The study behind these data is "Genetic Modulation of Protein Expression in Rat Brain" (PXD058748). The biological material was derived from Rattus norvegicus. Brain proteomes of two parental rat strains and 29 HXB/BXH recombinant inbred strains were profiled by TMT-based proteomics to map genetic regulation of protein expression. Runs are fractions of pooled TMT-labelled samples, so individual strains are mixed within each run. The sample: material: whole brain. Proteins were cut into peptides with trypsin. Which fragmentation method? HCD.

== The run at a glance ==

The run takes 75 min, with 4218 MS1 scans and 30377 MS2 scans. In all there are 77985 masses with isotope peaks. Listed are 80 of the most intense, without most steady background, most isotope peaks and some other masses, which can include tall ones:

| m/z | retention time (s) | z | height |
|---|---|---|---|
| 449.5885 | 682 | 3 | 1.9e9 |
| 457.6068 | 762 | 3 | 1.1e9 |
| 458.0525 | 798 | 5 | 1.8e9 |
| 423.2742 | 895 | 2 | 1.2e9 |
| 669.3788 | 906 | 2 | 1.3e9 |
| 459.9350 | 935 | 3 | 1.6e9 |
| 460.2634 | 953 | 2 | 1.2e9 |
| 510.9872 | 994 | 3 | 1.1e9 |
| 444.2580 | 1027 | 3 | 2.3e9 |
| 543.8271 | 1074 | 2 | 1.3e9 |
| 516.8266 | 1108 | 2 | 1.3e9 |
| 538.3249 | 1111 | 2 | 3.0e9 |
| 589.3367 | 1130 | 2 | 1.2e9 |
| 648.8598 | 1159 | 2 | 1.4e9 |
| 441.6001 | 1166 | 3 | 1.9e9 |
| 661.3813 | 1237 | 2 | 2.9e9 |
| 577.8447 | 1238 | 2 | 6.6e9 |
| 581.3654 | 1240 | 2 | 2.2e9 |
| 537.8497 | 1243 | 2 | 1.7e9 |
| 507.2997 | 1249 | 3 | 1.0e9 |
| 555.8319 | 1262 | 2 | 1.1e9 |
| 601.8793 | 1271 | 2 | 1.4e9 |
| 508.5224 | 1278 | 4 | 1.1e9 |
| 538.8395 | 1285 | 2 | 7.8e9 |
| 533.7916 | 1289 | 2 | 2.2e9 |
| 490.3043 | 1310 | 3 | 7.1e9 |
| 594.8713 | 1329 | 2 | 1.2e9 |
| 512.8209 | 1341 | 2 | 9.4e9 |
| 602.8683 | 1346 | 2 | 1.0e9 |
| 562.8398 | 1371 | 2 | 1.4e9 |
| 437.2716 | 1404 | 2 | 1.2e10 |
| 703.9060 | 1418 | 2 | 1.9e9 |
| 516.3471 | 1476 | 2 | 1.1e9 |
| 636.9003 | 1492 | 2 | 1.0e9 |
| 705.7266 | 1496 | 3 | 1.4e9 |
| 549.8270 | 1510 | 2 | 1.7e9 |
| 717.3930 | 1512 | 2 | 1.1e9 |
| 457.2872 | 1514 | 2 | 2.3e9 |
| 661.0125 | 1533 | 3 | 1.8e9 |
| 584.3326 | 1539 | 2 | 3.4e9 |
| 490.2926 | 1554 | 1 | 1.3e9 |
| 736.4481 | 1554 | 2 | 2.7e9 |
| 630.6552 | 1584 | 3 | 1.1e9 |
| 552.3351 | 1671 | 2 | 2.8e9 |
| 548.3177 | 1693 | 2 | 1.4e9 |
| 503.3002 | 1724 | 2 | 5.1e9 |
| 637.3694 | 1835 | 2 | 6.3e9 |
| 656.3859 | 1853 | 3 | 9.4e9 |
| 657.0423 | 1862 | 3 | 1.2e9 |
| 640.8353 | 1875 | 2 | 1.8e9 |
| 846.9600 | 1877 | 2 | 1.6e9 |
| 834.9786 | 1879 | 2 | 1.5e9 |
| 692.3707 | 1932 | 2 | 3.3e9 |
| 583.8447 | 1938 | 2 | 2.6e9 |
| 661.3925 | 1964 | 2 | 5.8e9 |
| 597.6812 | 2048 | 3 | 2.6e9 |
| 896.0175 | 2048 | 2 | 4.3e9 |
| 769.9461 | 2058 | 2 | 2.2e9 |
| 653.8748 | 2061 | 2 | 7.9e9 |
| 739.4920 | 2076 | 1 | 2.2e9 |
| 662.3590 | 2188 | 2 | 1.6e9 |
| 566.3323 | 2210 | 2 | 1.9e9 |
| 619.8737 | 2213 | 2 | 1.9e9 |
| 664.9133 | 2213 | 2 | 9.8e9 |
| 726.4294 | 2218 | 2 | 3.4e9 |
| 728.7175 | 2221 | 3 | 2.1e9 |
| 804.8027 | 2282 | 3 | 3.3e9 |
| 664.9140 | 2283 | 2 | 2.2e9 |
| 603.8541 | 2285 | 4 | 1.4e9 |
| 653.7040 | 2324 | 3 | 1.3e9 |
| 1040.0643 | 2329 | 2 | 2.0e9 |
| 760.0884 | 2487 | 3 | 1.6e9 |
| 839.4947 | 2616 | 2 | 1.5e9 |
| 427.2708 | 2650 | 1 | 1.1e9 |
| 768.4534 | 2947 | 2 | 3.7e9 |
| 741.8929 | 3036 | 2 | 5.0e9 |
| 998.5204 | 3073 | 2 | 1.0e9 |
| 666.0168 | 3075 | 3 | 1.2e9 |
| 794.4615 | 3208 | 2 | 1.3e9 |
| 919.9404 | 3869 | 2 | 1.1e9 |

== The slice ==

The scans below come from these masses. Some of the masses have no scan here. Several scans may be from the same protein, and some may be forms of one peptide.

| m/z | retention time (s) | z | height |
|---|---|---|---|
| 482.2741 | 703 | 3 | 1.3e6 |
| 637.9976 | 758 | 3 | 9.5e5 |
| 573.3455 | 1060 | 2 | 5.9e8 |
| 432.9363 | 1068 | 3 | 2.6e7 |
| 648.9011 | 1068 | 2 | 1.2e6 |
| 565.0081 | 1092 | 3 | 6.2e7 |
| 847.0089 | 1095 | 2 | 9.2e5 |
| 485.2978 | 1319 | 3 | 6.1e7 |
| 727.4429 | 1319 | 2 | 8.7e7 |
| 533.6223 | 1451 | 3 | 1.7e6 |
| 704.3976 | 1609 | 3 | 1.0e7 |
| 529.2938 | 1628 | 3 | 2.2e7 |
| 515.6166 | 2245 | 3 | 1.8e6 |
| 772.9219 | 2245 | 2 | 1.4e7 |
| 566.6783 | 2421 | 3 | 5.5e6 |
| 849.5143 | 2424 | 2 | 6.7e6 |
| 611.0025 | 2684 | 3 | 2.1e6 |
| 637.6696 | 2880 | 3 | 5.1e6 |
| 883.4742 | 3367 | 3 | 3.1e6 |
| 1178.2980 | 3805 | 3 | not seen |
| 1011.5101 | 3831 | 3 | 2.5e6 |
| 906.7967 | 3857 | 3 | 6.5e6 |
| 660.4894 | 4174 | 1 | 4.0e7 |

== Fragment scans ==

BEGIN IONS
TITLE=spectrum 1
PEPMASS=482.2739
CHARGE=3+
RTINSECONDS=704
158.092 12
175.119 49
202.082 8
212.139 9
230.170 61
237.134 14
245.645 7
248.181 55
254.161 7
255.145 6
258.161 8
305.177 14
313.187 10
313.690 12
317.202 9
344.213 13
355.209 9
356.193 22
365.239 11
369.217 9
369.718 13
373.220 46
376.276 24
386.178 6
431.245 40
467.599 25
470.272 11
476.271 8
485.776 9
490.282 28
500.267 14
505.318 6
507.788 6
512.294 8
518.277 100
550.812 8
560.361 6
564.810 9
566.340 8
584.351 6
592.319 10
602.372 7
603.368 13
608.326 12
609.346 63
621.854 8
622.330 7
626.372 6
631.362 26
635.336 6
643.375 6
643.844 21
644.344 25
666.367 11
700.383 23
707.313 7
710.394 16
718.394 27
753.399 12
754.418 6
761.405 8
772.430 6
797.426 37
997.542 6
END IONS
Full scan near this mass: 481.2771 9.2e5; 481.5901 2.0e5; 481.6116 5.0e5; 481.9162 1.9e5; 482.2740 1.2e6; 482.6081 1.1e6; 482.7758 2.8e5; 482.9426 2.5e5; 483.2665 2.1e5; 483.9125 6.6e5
Possible sequences:
1. [TMT6plex]-SNSLSTPRPTR [99%]
From: Centrosomal protein 170B (Cep170b, D4A1G8)
What each peak is: 158.092 y1-NH3; 175.119 y1; 202.082 internal NS; 230.170 tag ion; 254.161 internal PR; 305.177 y5-NH3++; 313.690 y5++; 317.202 b1; 355.209 y3-H2O; 356.193 y3-NH3; 373.220 y3; 431.245 b2; 476.271 precursor-H2O+++; 490.282 a3; 500.267 b3-H2O; 507.788 y9++; 512.294 y4-NH3; 518.277 b3; 564.810 y10++; 603.368 a4; 609.346 y5-NH3; 626.372 y5; 631.362 b4; 700.383 b5-H2O; 710.394 y6-NH3; 718.394 b5; 797.426 y7-NH3; 997.542 y9-NH3

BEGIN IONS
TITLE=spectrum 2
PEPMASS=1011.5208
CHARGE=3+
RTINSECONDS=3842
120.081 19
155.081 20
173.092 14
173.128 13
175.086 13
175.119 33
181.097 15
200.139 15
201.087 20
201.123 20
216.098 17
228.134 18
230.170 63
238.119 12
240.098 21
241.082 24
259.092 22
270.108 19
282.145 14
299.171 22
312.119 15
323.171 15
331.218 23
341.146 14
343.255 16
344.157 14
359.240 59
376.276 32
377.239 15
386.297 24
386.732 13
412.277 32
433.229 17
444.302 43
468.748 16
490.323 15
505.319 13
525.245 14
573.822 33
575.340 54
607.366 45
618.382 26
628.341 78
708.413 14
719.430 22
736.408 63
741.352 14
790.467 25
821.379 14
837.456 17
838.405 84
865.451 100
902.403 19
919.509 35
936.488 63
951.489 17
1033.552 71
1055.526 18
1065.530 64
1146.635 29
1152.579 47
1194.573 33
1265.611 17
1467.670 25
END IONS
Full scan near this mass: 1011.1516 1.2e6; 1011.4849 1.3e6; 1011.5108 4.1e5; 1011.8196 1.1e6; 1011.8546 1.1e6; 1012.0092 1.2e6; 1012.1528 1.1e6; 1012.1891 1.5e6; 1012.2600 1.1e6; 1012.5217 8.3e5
Possible sequences:
1. [TMT6plex]-FLQTAENILSLETAQELPPEEAM[Oxidation]GR [90%]
From: Glutamate-rich 5 (Erich5, F1M6T7)
What each peak is: 120.081 imm F; 175.119 y1; 230.170 tag ion; 377.239 b1; 490.323 b2; 618.382 b3; 719.430 b4; 741.352 y7-CH4SO; 790.467 b5; 838.405 y8-CH4SO; 902.403 y8; 919.509 b6; 951.489 y9-CH4SO; 1033.552 b7; 1146.635 b8

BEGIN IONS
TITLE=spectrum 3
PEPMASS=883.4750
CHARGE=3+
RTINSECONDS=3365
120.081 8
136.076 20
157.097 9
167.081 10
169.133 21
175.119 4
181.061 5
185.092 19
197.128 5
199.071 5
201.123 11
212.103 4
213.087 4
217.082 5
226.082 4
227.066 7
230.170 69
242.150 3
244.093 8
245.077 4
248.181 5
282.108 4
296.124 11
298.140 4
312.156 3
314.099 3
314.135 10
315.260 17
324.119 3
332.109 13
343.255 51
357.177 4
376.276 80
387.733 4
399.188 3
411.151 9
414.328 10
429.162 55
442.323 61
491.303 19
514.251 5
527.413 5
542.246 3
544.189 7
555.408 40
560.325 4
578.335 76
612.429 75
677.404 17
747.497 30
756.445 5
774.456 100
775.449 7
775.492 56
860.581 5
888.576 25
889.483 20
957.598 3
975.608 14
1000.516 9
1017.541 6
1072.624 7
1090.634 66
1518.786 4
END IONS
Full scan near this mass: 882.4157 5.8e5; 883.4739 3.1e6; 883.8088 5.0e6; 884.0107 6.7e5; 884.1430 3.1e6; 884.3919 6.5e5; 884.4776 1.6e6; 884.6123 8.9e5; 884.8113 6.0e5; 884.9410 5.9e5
Possible sequences:
1. [TMT6plex]-LVLGYLSDPSEDIQDPVSDK[TMT6plex] [99%]
From: Phospholipase D1 (Pld1, P70496)
What each peak is: 136.076 imm Y; 157.097 internal PS-CO; 167.081 internal PS-H2O; 169.133 internal PV-CO; 185.092 internal PS; 197.128 internal PV; 199.071 internal SE-H2O; 201.123 internal LS; 213.087 internal DP; 217.082 internal SE; 227.066 internal ED-H2O; 230.170 tag ion; 242.150 internal IQ; 244.093 internal QD; 245.077 internal ED; 296.124 internal PSE-H2O; 312.156 internal DPV; 314.099 internal SED-H2O; 314.135 internal PSE; 315.260 a1; 332.109 internal SED; 343.255 b1; 357.177 internal DIQ; 376.276 y1; 387.733 y5++; 399.188 internal DPVS; 414.328 a2; 429.162 internal DPSE; 442.323 b2; 491.303 y2; 527.413 a3; 542.246 internal PSEDI; 555.408 b3; 560.325 y3-H2O; 578.335 y3; 612.429 b4; 677.404 y4; 747.497 a5; 756.445 y5-H2O; 774.456 y5; 775.492 b5; 860.581 a6; 888.576 b6; 889.483 y6; 957.598 b7-H2O; 975.608 b7; 1000.516 y7-NH3; 1017.541 y7; 1072.624 b8-H2O; 1090.634 b8; 1518.786 b12

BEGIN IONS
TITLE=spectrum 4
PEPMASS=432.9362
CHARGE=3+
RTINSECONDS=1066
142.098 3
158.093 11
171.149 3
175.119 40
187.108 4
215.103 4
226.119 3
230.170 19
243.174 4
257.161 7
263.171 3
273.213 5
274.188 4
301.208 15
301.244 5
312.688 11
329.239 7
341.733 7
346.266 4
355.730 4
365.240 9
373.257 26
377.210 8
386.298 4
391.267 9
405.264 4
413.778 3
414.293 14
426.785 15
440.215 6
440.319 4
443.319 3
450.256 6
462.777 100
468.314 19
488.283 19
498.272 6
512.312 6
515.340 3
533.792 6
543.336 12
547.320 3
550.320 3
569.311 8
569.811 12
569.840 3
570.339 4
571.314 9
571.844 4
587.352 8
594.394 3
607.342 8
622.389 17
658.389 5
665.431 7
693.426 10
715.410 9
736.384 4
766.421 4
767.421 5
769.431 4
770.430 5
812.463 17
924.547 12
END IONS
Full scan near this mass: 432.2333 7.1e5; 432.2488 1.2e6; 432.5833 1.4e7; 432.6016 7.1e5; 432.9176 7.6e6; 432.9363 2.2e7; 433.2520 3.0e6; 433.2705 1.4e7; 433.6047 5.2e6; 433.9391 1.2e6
Possible sequences:
1. [TMT6plex]-VRPGAVDVVR [99%]
From: Membrane-associated phosphatidylinositol transfer protein 3 (Pitpnm3, M0RDK4)
What each peak is: 158.093 y1-NH3; 175.119 y1; 187.108 internal VD-CO; 215.103 internal VD; 226.119 internal PGA; 230.170 tag ion; 243.174 b2++; 257.161 y2-NH3; 274.188 y2; 301.244 a1; 329.239 b1; 355.730 b5++; 373.257 y3; 405.264 b6++; 440.215 internal PGAVD; 462.777 b7++; 468.314 b2-NH3; 488.283 y4; 512.312 b8++; 587.352 y5; 622.389 b4-NH3; 658.389 y6; 693.426 b5-NH3; 715.410 y7; 812.463 y8; 924.547 b7

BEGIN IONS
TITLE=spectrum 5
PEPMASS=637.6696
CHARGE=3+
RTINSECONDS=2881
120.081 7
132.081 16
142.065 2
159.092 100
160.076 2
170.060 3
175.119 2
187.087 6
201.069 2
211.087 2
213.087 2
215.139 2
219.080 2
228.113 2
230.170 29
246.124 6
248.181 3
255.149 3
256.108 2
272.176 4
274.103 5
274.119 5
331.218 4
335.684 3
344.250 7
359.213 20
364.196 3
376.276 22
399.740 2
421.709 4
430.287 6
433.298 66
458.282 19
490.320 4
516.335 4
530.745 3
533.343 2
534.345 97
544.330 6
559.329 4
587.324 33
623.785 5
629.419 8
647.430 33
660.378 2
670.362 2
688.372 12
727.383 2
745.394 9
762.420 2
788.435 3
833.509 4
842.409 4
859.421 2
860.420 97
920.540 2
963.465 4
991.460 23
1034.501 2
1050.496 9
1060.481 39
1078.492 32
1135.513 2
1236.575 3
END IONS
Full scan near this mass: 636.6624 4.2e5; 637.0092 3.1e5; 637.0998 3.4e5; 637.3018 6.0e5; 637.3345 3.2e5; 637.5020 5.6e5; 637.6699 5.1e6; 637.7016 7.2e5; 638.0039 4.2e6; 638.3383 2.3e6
Possible sequences:
1. [TMT6plex]-EVETGDMSWLTGK[TMT6plex] [99%]
From: Apoptosis-inducing factor 3 (Aifm3, A0A8I6A793)
What each peak is: 159.092 imm W; 201.069 internal MS-H2O; 215.139 internal LT; 219.080 internal MS; 230.170 tag ion; 246.124 internal SW-CO; 256.108 internal SW-H2O; 274.103 internal TGD; 274.119 internal SW; 331.218 a1; 359.213 b1; 376.276 y1; 430.287 a2; 433.298 y2; 458.282 b2; 516.335 y3-H2O; 534.345 y3; 559.329 a3; 587.324 b3; 629.419 y4-H2O; 647.430 y4; 660.378 a4; 670.362 b4-H2O; 688.372 b4; 727.383 b5-H2O; 745.394 b5; 833.509 y5; 842.409 b6-H2O; 860.420 b6; 920.540 y6; 963.465 a7; 991.460 b7; 1050.496 a8; 1060.481 b8-H2O; 1078.492 b8

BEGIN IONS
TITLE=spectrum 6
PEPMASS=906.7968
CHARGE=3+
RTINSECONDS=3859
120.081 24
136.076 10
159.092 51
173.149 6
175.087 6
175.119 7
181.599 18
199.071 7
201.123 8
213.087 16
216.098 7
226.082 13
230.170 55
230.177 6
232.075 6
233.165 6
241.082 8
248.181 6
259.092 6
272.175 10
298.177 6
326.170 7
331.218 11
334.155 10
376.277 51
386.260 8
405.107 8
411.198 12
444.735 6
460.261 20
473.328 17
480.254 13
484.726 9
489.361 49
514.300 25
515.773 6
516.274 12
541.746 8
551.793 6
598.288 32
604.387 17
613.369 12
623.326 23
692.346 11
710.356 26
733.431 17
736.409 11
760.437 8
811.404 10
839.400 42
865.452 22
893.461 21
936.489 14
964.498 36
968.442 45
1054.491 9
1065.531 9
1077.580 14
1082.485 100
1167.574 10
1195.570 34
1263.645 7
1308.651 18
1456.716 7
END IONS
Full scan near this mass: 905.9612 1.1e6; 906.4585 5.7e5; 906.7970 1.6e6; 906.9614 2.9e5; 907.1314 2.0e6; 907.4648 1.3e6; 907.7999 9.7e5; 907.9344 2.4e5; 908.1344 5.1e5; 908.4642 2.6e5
Possible sequences:
1. [TMT6plex]-TEYSEENLLFWLAC[Carbamidomethyl]EDLK[TMT6plex] [99%]
From: Regulator of G-protein signaling 17 (Predicted), isoform CRA_a (Rgs17, A6KIP2)
What each peak is: 120.081 imm F; 136.076 imm Y; 159.092 imm W; 230.170 tag ion; 232.075 internal AC[Carbamidomethyl]; 241.082 internal EE-H2O; 259.092 internal EE; 331.218 b1; 334.155 internal FW; 376.277 y1; 405.107 internal C[Carbamidomethyl]ED; 460.261 b2; 489.361 y2; 604.387 y3; 623.326 b3; 692.346 b4-H2O; 710.356 b4; 733.431 y4; 811.404 a5; 839.400 b5; 893.461 y5; 964.498 y6; 968.442 b6; 1054.491 a7; 1077.580 y7; 1082.485 b7; 1167.574 a8; 1195.570 b8; 1308.651 b9

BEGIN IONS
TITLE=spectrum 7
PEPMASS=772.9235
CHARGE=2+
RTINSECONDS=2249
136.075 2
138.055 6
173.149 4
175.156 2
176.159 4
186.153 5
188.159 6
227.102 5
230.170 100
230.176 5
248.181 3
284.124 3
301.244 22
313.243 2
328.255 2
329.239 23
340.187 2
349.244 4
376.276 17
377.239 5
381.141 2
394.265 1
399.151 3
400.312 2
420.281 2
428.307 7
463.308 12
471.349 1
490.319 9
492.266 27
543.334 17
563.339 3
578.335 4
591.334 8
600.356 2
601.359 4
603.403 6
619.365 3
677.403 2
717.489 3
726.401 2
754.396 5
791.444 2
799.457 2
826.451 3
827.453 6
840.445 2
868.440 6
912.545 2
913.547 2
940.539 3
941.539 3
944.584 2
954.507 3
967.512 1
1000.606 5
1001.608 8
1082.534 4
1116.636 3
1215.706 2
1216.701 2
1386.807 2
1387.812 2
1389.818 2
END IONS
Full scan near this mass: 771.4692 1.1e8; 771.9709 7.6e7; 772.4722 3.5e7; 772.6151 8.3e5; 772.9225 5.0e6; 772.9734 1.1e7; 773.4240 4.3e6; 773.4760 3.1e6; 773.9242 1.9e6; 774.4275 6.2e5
Possible sequences:
1. [TMT6plex]-FDVYNVDSK[TMT6plex] [99%]
From: Copine-9 (Cpne9, Q5BJS7)
What each peak is: 136.075 imm Y; 230.170 tag ion; 349.244 a1; 376.276 y1; 377.239 b1; 463.308 y2; 492.266 b2; 563.339 a3; 578.335 y3; 591.334 b3; 677.403 y4; 726.401 a4; 754.396 b4; 791.444 y5; 840.445 a5; 868.440 b5; 954.507 y6; 967.512 b6; 1082.534 b7

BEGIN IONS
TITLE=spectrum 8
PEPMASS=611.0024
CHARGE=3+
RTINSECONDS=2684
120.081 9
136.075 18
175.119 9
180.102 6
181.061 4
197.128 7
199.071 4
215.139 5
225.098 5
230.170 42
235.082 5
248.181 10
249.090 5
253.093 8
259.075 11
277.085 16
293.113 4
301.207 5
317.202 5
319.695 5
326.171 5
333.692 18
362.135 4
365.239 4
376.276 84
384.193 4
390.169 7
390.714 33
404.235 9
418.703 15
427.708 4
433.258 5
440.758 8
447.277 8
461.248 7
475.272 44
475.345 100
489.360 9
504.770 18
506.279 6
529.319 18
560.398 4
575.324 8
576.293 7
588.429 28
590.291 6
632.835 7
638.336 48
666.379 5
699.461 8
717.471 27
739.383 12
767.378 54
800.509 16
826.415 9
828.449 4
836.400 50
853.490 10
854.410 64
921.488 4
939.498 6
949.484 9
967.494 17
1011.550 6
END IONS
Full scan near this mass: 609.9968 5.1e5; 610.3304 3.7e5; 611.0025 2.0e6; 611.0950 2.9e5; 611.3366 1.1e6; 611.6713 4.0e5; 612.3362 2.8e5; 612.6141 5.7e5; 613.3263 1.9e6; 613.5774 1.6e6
Possible sequences:
1. [TMT6plex]-SSAYESLM[Oxidation]EIVK[TMT6plex] [99%]
From: Importin subunit beta-1 (Kpnb1, P52296)
What each peak is: 136.075 imm Y; 230.170 tag ion; 249.090 internal M[Oxidation]E-CO; 259.075 internal M[Oxidation]E-H2O; 277.085 internal M[Oxidation]E; 293.113 internal YE; 317.202 b1; 376.276 y1; 390.169 internal LM[Oxidation]E; 404.235 b2; 447.277 a3; 475.272 b3; 475.345 y2; 588.429 y3; 638.336 b4; 699.461 y4-H2O; 717.471 y4; 739.383 a5; 767.378 b5; 800.509 y5-CH4SO; 826.415 a6; 836.400 b6-H2O; 854.410 b6; 939.498 a7; 949.484 b7-H2O; 967.494 b7

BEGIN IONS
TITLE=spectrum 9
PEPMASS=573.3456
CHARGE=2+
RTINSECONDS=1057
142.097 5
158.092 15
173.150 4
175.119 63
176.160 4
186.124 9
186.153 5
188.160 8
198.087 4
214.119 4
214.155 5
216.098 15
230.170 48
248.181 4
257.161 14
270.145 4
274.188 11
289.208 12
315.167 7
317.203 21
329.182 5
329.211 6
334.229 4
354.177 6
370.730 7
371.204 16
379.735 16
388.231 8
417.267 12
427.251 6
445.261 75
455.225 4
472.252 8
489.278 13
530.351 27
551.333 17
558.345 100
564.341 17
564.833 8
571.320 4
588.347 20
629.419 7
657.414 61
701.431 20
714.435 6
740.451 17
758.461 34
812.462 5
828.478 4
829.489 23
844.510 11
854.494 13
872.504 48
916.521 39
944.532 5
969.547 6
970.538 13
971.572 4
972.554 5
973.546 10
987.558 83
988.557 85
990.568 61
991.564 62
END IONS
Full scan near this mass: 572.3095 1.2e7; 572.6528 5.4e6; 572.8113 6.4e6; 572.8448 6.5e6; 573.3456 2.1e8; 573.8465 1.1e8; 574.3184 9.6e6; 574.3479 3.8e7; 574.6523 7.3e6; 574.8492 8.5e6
Possible sequences:
1. [TMT6plex]-SQIVTNVR [99%]
From: Heat shock 70 kDa protein 4L (Hspa4l, F7F2F3)
What each peak is: 158.092 y1-NH3; 175.119 y1; 186.124 internal NV-CO; 198.087 internal TN-H2O; 214.119 internal NV; 216.098 internal TN; 230.170 tag ion; 257.161 y2-NH3; 274.188 y2; 289.208 a1; 315.167 internal VTN; 317.203 b1; 371.204 y3-NH3; 388.231 y3; 417.267 a2; 427.251 b2-H2O; 445.261 b2; 472.252 y4-NH3; 489.278 y4; 530.351 a3; 558.345 b3; 564.341 precursor-H2O++; 564.833 precursor-NH3++; 571.320 y5-NH3; 588.347 y5; 629.419 a4; 657.414 b4; 701.431 y6; 740.451 b5-H2O; 758.461 b5; 812.462 y7-NH3; 829.489 y7; 844.510 a6; 854.494 b6-H2O; 872.504 b6; 971.572 b7

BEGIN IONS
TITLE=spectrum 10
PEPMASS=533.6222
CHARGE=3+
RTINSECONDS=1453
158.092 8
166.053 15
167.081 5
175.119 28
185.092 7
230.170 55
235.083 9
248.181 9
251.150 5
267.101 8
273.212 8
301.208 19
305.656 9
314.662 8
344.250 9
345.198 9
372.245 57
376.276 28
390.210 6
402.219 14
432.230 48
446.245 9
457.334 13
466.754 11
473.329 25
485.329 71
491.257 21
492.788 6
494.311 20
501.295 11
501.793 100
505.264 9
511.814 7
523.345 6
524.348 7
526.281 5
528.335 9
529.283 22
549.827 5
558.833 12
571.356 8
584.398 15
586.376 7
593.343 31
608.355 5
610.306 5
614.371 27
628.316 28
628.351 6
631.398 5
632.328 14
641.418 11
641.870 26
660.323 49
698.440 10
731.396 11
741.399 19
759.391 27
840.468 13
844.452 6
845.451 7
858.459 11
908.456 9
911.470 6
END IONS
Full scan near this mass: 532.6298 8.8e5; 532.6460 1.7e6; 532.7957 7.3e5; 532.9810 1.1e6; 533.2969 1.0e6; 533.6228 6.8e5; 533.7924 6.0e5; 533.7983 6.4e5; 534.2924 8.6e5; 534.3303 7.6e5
Possible sequences:
1. [TMT6plex]-SDPMVVLHTQSR [99%]
From: Copine-9 (Cpne9, Q5BJS7)
What each peak is: 158.092 y1-NH3; 175.119 y1; 230.170 tag ion; 305.656 y5-H2O++; 314.662 y5++; 390.210 y3; 432.230 b2; 491.257 y4; 529.283 b3; 610.306 y5-H2O; 628.316 y5; 632.328 a4; 660.323 b4; 731.396 a5; 741.399 y6; 759.391 b5; 840.468 y7; 858.459 b6

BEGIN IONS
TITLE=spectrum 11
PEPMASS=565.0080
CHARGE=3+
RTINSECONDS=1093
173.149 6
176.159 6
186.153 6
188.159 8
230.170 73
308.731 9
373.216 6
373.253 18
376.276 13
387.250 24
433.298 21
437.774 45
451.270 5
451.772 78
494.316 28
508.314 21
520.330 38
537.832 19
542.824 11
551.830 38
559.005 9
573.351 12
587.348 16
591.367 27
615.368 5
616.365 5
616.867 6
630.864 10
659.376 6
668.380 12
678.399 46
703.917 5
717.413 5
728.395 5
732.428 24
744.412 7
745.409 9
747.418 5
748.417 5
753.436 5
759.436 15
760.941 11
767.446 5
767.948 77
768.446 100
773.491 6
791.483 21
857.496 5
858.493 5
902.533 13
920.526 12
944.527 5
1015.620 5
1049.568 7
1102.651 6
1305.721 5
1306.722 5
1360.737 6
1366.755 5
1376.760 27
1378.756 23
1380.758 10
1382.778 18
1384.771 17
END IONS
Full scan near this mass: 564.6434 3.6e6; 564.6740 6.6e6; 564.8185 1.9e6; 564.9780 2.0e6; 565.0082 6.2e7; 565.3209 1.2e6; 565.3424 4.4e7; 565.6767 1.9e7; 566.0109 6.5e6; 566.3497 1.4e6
Possible sequences:
1. [TMT6plex]-GK[TMT6plex]EELSASGK[TMT6plex] [99%]
From: Apoptosis-inducing factor 3 (Aifm3, A0A8I6A793)
What each peak is: 230.170 tag ion; 376.276 y1; 387.250 b3++; 433.298 y2; 451.772 b4++; 508.314 b5++; 520.330 y3; 542.824 b6-H2O++; 551.830 b6++; 559.005 precursor-H2O+++; 573.351 y4-H2O; 587.348 b7++; 591.367 y4; 630.864 b8++; 659.376 b9++; 678.399 y5; 703.917 y9++; 773.491 b3; 791.483 y6; 902.533 b4; 920.526 y7; 1015.620 b5; 1049.568 y8; 1102.651 b6

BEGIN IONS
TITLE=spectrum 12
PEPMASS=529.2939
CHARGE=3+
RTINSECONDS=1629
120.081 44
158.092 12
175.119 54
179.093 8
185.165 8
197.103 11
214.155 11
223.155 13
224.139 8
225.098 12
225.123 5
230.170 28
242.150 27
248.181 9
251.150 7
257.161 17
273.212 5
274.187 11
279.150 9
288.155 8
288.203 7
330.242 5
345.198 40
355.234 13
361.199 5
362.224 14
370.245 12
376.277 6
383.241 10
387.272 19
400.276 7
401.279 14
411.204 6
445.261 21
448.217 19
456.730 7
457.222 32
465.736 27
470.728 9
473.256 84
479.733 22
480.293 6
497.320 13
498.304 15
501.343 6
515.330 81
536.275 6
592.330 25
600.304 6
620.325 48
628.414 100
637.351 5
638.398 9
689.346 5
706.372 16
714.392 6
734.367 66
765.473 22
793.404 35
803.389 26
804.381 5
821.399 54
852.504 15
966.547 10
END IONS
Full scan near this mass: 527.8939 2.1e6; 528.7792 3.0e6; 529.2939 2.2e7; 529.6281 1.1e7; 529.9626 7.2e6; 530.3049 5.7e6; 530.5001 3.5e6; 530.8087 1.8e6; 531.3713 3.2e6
Possible sequences:
1. [TMT6plex]-DQFNSHIQLVR [99%]
From: Ring finger protein 214 (Rnf214, D4A3V4)
What each peak is: 120.081 imm F; 158.092 y1-NH3; 175.119 y1; 197.103 internal SH-CO; 214.155 internal IQ-CO; 223.155 internal HI-CO; 225.098 internal SH; 230.170 tag ion; 242.150 internal IQ; 251.150 internal HI; 257.161 y2-NH3; 274.187 y2; 345.198 b1; 355.234 internal IQL; 370.245 y3-NH3; 383.241 y6++; 387.272 y3; 445.261 a2; 470.728 b6-H2O++; 473.256 b2; 479.733 b6++; 497.320 y4-H2O; 498.304 y4-NH3; 515.330 y4; 536.275 b7++; 592.330 a3; 600.304 b8++; 620.325 b3; 628.414 y5; 706.372 a4; 734.367 b4; 765.473 y6; 793.404 a5; 803.389 b5-H2O; 804.381 b5-NH3; 821.399 b5; 852.504 y7; 966.547 y8

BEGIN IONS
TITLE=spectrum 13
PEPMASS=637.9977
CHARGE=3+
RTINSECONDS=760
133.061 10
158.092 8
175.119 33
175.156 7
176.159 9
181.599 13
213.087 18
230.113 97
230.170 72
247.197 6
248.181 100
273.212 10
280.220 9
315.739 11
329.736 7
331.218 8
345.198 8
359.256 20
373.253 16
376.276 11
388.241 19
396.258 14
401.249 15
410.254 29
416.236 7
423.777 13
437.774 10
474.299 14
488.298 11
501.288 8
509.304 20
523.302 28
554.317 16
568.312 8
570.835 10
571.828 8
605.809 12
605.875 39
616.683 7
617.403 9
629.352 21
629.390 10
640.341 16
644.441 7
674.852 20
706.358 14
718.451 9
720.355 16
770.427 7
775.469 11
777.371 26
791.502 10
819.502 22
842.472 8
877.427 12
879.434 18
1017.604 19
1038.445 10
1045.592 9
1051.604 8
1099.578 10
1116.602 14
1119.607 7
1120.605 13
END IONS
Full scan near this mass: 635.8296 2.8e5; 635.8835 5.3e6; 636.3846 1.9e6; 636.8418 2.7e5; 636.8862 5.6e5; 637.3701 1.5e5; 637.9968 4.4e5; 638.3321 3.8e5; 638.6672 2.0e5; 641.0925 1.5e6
Possible sequences:
1. [TMT6plex]-K[TMT6plex]ASETC[Carbamidomethyl]SGC[Carbamidomethyl]NIAR [90%]
From: CBFA2/RUNX1 partner transcriptional co-repressor 2 (Cbfa2t2, A0ABK0M6K1)
What each peak is: 158.092 y1-NH3; 175.119 y1; 230.170 tag ion; 329.736 b2++; 373.253 b3++; 437.774 b4++; 488.298 b5++; 568.312 b6++; 640.341 b8++; 720.355 b9++; 777.371 y7; 1038.445 y9

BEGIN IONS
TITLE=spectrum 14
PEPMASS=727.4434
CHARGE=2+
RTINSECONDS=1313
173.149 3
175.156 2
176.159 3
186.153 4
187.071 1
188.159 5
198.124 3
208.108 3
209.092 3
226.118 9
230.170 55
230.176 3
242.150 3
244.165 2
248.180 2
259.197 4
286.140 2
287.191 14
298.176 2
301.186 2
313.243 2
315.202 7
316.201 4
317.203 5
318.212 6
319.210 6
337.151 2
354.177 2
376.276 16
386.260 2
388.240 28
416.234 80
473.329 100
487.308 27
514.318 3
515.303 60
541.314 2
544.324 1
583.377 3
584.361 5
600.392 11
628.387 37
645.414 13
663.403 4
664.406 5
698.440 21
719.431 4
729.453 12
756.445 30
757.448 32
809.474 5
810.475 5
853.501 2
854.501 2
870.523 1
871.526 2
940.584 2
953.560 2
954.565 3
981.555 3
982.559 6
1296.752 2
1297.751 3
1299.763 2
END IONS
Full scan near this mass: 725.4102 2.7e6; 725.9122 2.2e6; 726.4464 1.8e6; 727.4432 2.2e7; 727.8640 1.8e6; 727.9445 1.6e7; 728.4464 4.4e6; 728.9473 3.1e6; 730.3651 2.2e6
Possible sequences:
1. [TMT6plex]-GEVLQPQPK[TMT6plex] [99%]
From: Catechol-O-methyltransferase domain containing 1 (Comtd1, A0A8I5ZME1)
What each peak is: 198.124 internal QP-CO; 226.118 internal QP; 230.170 tag ion; 242.150 internal LQ; 259.197 a1; 287.191 b1; 354.177 internal QPQ; 376.276 y1; 388.240 a2; 416.234 b2; 473.329 y2; 487.308 a3; 515.303 b3; 583.377 y3-H2O; 600.392 a4; 628.387 b4; 698.440 y4; 756.445 b5; 809.474 y5-NH3; 853.501 b6; 953.560 a7; 981.555 b7

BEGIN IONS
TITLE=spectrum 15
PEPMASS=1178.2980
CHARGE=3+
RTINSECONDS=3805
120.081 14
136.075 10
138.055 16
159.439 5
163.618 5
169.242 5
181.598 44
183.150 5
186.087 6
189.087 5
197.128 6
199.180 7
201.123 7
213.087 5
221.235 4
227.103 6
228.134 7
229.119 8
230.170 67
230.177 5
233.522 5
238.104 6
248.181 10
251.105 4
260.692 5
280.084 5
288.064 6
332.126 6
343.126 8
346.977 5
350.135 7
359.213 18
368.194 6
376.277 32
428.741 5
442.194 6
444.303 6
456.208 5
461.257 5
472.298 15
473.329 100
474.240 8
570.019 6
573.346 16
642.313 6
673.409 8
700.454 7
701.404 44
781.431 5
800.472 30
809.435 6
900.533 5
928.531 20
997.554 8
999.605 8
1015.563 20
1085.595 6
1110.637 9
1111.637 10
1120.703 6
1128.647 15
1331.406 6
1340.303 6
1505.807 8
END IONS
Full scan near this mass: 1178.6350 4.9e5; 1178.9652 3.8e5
Possible sequences:
1. [TMT6plex]-EITQVQSLIQDTNDINDITYADLNLPK[TMT6plex] [90%]
From: a variant or close relative of Tyrosine-protein phosphatase non-receptor type substrate 1 (Sirpa, P97710)
What each peak is: 136.075 imm Y; 201.123 internal SL; 228.134 internal QV; 229.119 internal DI; 230.170 tag ion; 350.135 internal YAD; 359.213 b1; 376.277 y1; 444.303 a2; 472.298 b2; 473.329 y2; 573.346 b3; 673.409 a4; 700.454 y4; 701.404 b4; 800.472 b5; 900.533 a6; 928.531 b6; 997.554 b7-H2O; 999.605 y7; 1015.563 b7; 1110.637 b8-H2O; 1111.637 b8-H2O M+1; 1128.647 b8

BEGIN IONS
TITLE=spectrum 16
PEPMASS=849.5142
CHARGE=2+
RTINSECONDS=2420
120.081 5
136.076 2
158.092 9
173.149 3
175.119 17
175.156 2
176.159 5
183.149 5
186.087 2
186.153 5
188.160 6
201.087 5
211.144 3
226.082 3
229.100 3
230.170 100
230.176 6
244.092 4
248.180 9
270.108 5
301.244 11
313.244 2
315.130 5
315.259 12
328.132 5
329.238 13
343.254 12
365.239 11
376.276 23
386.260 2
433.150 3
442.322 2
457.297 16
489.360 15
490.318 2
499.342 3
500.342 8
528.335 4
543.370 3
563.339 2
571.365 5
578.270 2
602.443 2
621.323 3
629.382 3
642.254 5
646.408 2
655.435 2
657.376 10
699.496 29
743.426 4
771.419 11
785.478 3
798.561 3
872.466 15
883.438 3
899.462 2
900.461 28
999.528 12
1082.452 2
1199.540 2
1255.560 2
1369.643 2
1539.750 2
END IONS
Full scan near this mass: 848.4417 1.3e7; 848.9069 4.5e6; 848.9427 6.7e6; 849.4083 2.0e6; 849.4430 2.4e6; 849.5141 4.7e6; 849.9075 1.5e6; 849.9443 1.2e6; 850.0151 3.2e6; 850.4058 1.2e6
Possible sequences:
1. [TMT6plex]-INAENEVPILK[TMT6plex] [99%]
From: Centrosomal protein 170B (Cep170b, D4A1G8)
What each peak is: 230.170 tag ion; 315.130 internal NAE; 315.259 a1; 343.254 b1; 376.276 y1; 457.297 b2; 489.360 y2; 500.342 a3; 528.335 b3; 602.443 y3; 629.382 a4; 657.376 b4; 699.496 y4; 743.426 a5; 771.419 b5; 798.561 y5; 872.466 a6; 883.438 b6-NH3; 900.461 b6; 999.528 b7

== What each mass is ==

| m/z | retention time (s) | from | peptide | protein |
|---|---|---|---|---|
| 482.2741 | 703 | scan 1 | [TMT6plex]-SNSLSTPRPTR | Cep170b |
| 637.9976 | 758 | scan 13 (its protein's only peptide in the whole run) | [TMT6plex]-K[TMT6plex]ASETC[Carbamidomethyl]SGC[Carbamidomethyl]NIAR | Cbfa2t2 (rests on one peptide) |
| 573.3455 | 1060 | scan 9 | [TMT6plex]-SQIVTNVR | Hspa4l |
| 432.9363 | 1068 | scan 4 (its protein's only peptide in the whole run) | [TMT6plex]-VRPGAVDVVR | Pitpnm3 (rests on one peptide) |
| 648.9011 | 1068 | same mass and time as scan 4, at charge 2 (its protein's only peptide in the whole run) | [TMT6plex]-VRPGAVDVVR | Pitpnm3 (rests on one peptide) |
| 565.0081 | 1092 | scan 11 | [TMT6plex]-GK[TMT6plex]EELSASGK[TMT6plex] | Aifm3 |
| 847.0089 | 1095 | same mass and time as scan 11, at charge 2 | [TMT6plex]-GK[TMT6plex]EELSASGK[TMT6plex] | Aifm3 |
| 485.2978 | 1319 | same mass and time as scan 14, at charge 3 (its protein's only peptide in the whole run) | [TMT6plex]-GEVLQPQPK[TMT6plex] | Comtd1 (rests on one peptide) |
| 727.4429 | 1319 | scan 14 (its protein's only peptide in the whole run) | [TMT6plex]-GEVLQPQPK[TMT6plex] | Comtd1 (rests on one peptide) |
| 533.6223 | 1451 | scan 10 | [TMT6plex]-SDPMVVLHTQSR | Cpne9 |
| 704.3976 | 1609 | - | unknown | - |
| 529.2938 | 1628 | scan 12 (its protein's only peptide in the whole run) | [TMT6plex]-DQFNSHIQLVR | Rnf214 (rests on one peptide) |
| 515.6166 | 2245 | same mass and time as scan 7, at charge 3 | [TMT6plex]-FDVYNVDSK[TMT6plex] | Cpne9 |
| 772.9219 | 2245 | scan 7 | [TMT6plex]-FDVYNVDSK[TMT6plex] | Cpne9 |
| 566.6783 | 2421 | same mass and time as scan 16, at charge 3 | [TMT6plex]-INAENEVPILK[TMT6plex] | Cep170b |
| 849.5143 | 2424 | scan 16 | [TMT6plex]-INAENEVPILK[TMT6plex] | Cep170b |
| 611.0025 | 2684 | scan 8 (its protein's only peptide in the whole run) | [TMT6plex]-SSAYESLM[Oxidation]EIVK[TMT6plex] | Kpnb1 (rests on one peptide) |
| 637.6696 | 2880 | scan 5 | [TMT6plex]-EVETGDMSWLTGK[TMT6plex] | Aifm3 |
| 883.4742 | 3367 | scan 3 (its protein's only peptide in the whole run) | [TMT6plex]-LVLGYLSDPSEDIQDPVSDK[TMT6plex] | Pld1 (rests on one peptide) |
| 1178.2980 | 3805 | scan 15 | [TMT6plex]-EITQVQSLIQDTNDINDITYADLNLPK[TMT6plex] | a variant or close relative of Sirpa |
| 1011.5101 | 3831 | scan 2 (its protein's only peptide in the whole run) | [TMT6plex]-FLQTAENILSLETAQELPPEEAM[Oxidation]GR | Erich5 (rests on one peptide) |
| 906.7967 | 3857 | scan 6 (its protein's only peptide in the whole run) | [TMT6plex]-TEYSEENLLFWLAC[Carbamidomethyl]EDLK[TMT6plex] | Rgs17 (rests on one peptide) |
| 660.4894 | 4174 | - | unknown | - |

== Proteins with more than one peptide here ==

- Scans 1 and 16: 2 peptides of Centrosomal protein 170B (Cep170b, D4A1G8). These scans cover residues 1099-1109 and 1462-1472 of its 1575 residues.
- Scans 5 and 11: 2 peptides of Apoptosis-inducing factor 3 (Aifm3, A0A8I6A793). These scans cover residues 25-34 and 583-595 of its 597 residues.
- Scans 7 and 10: 2 peptides of Copine-9 (Cpne9, Q5BJS7). These scans cover residues 34-45 and 85-93 of its 553 residues.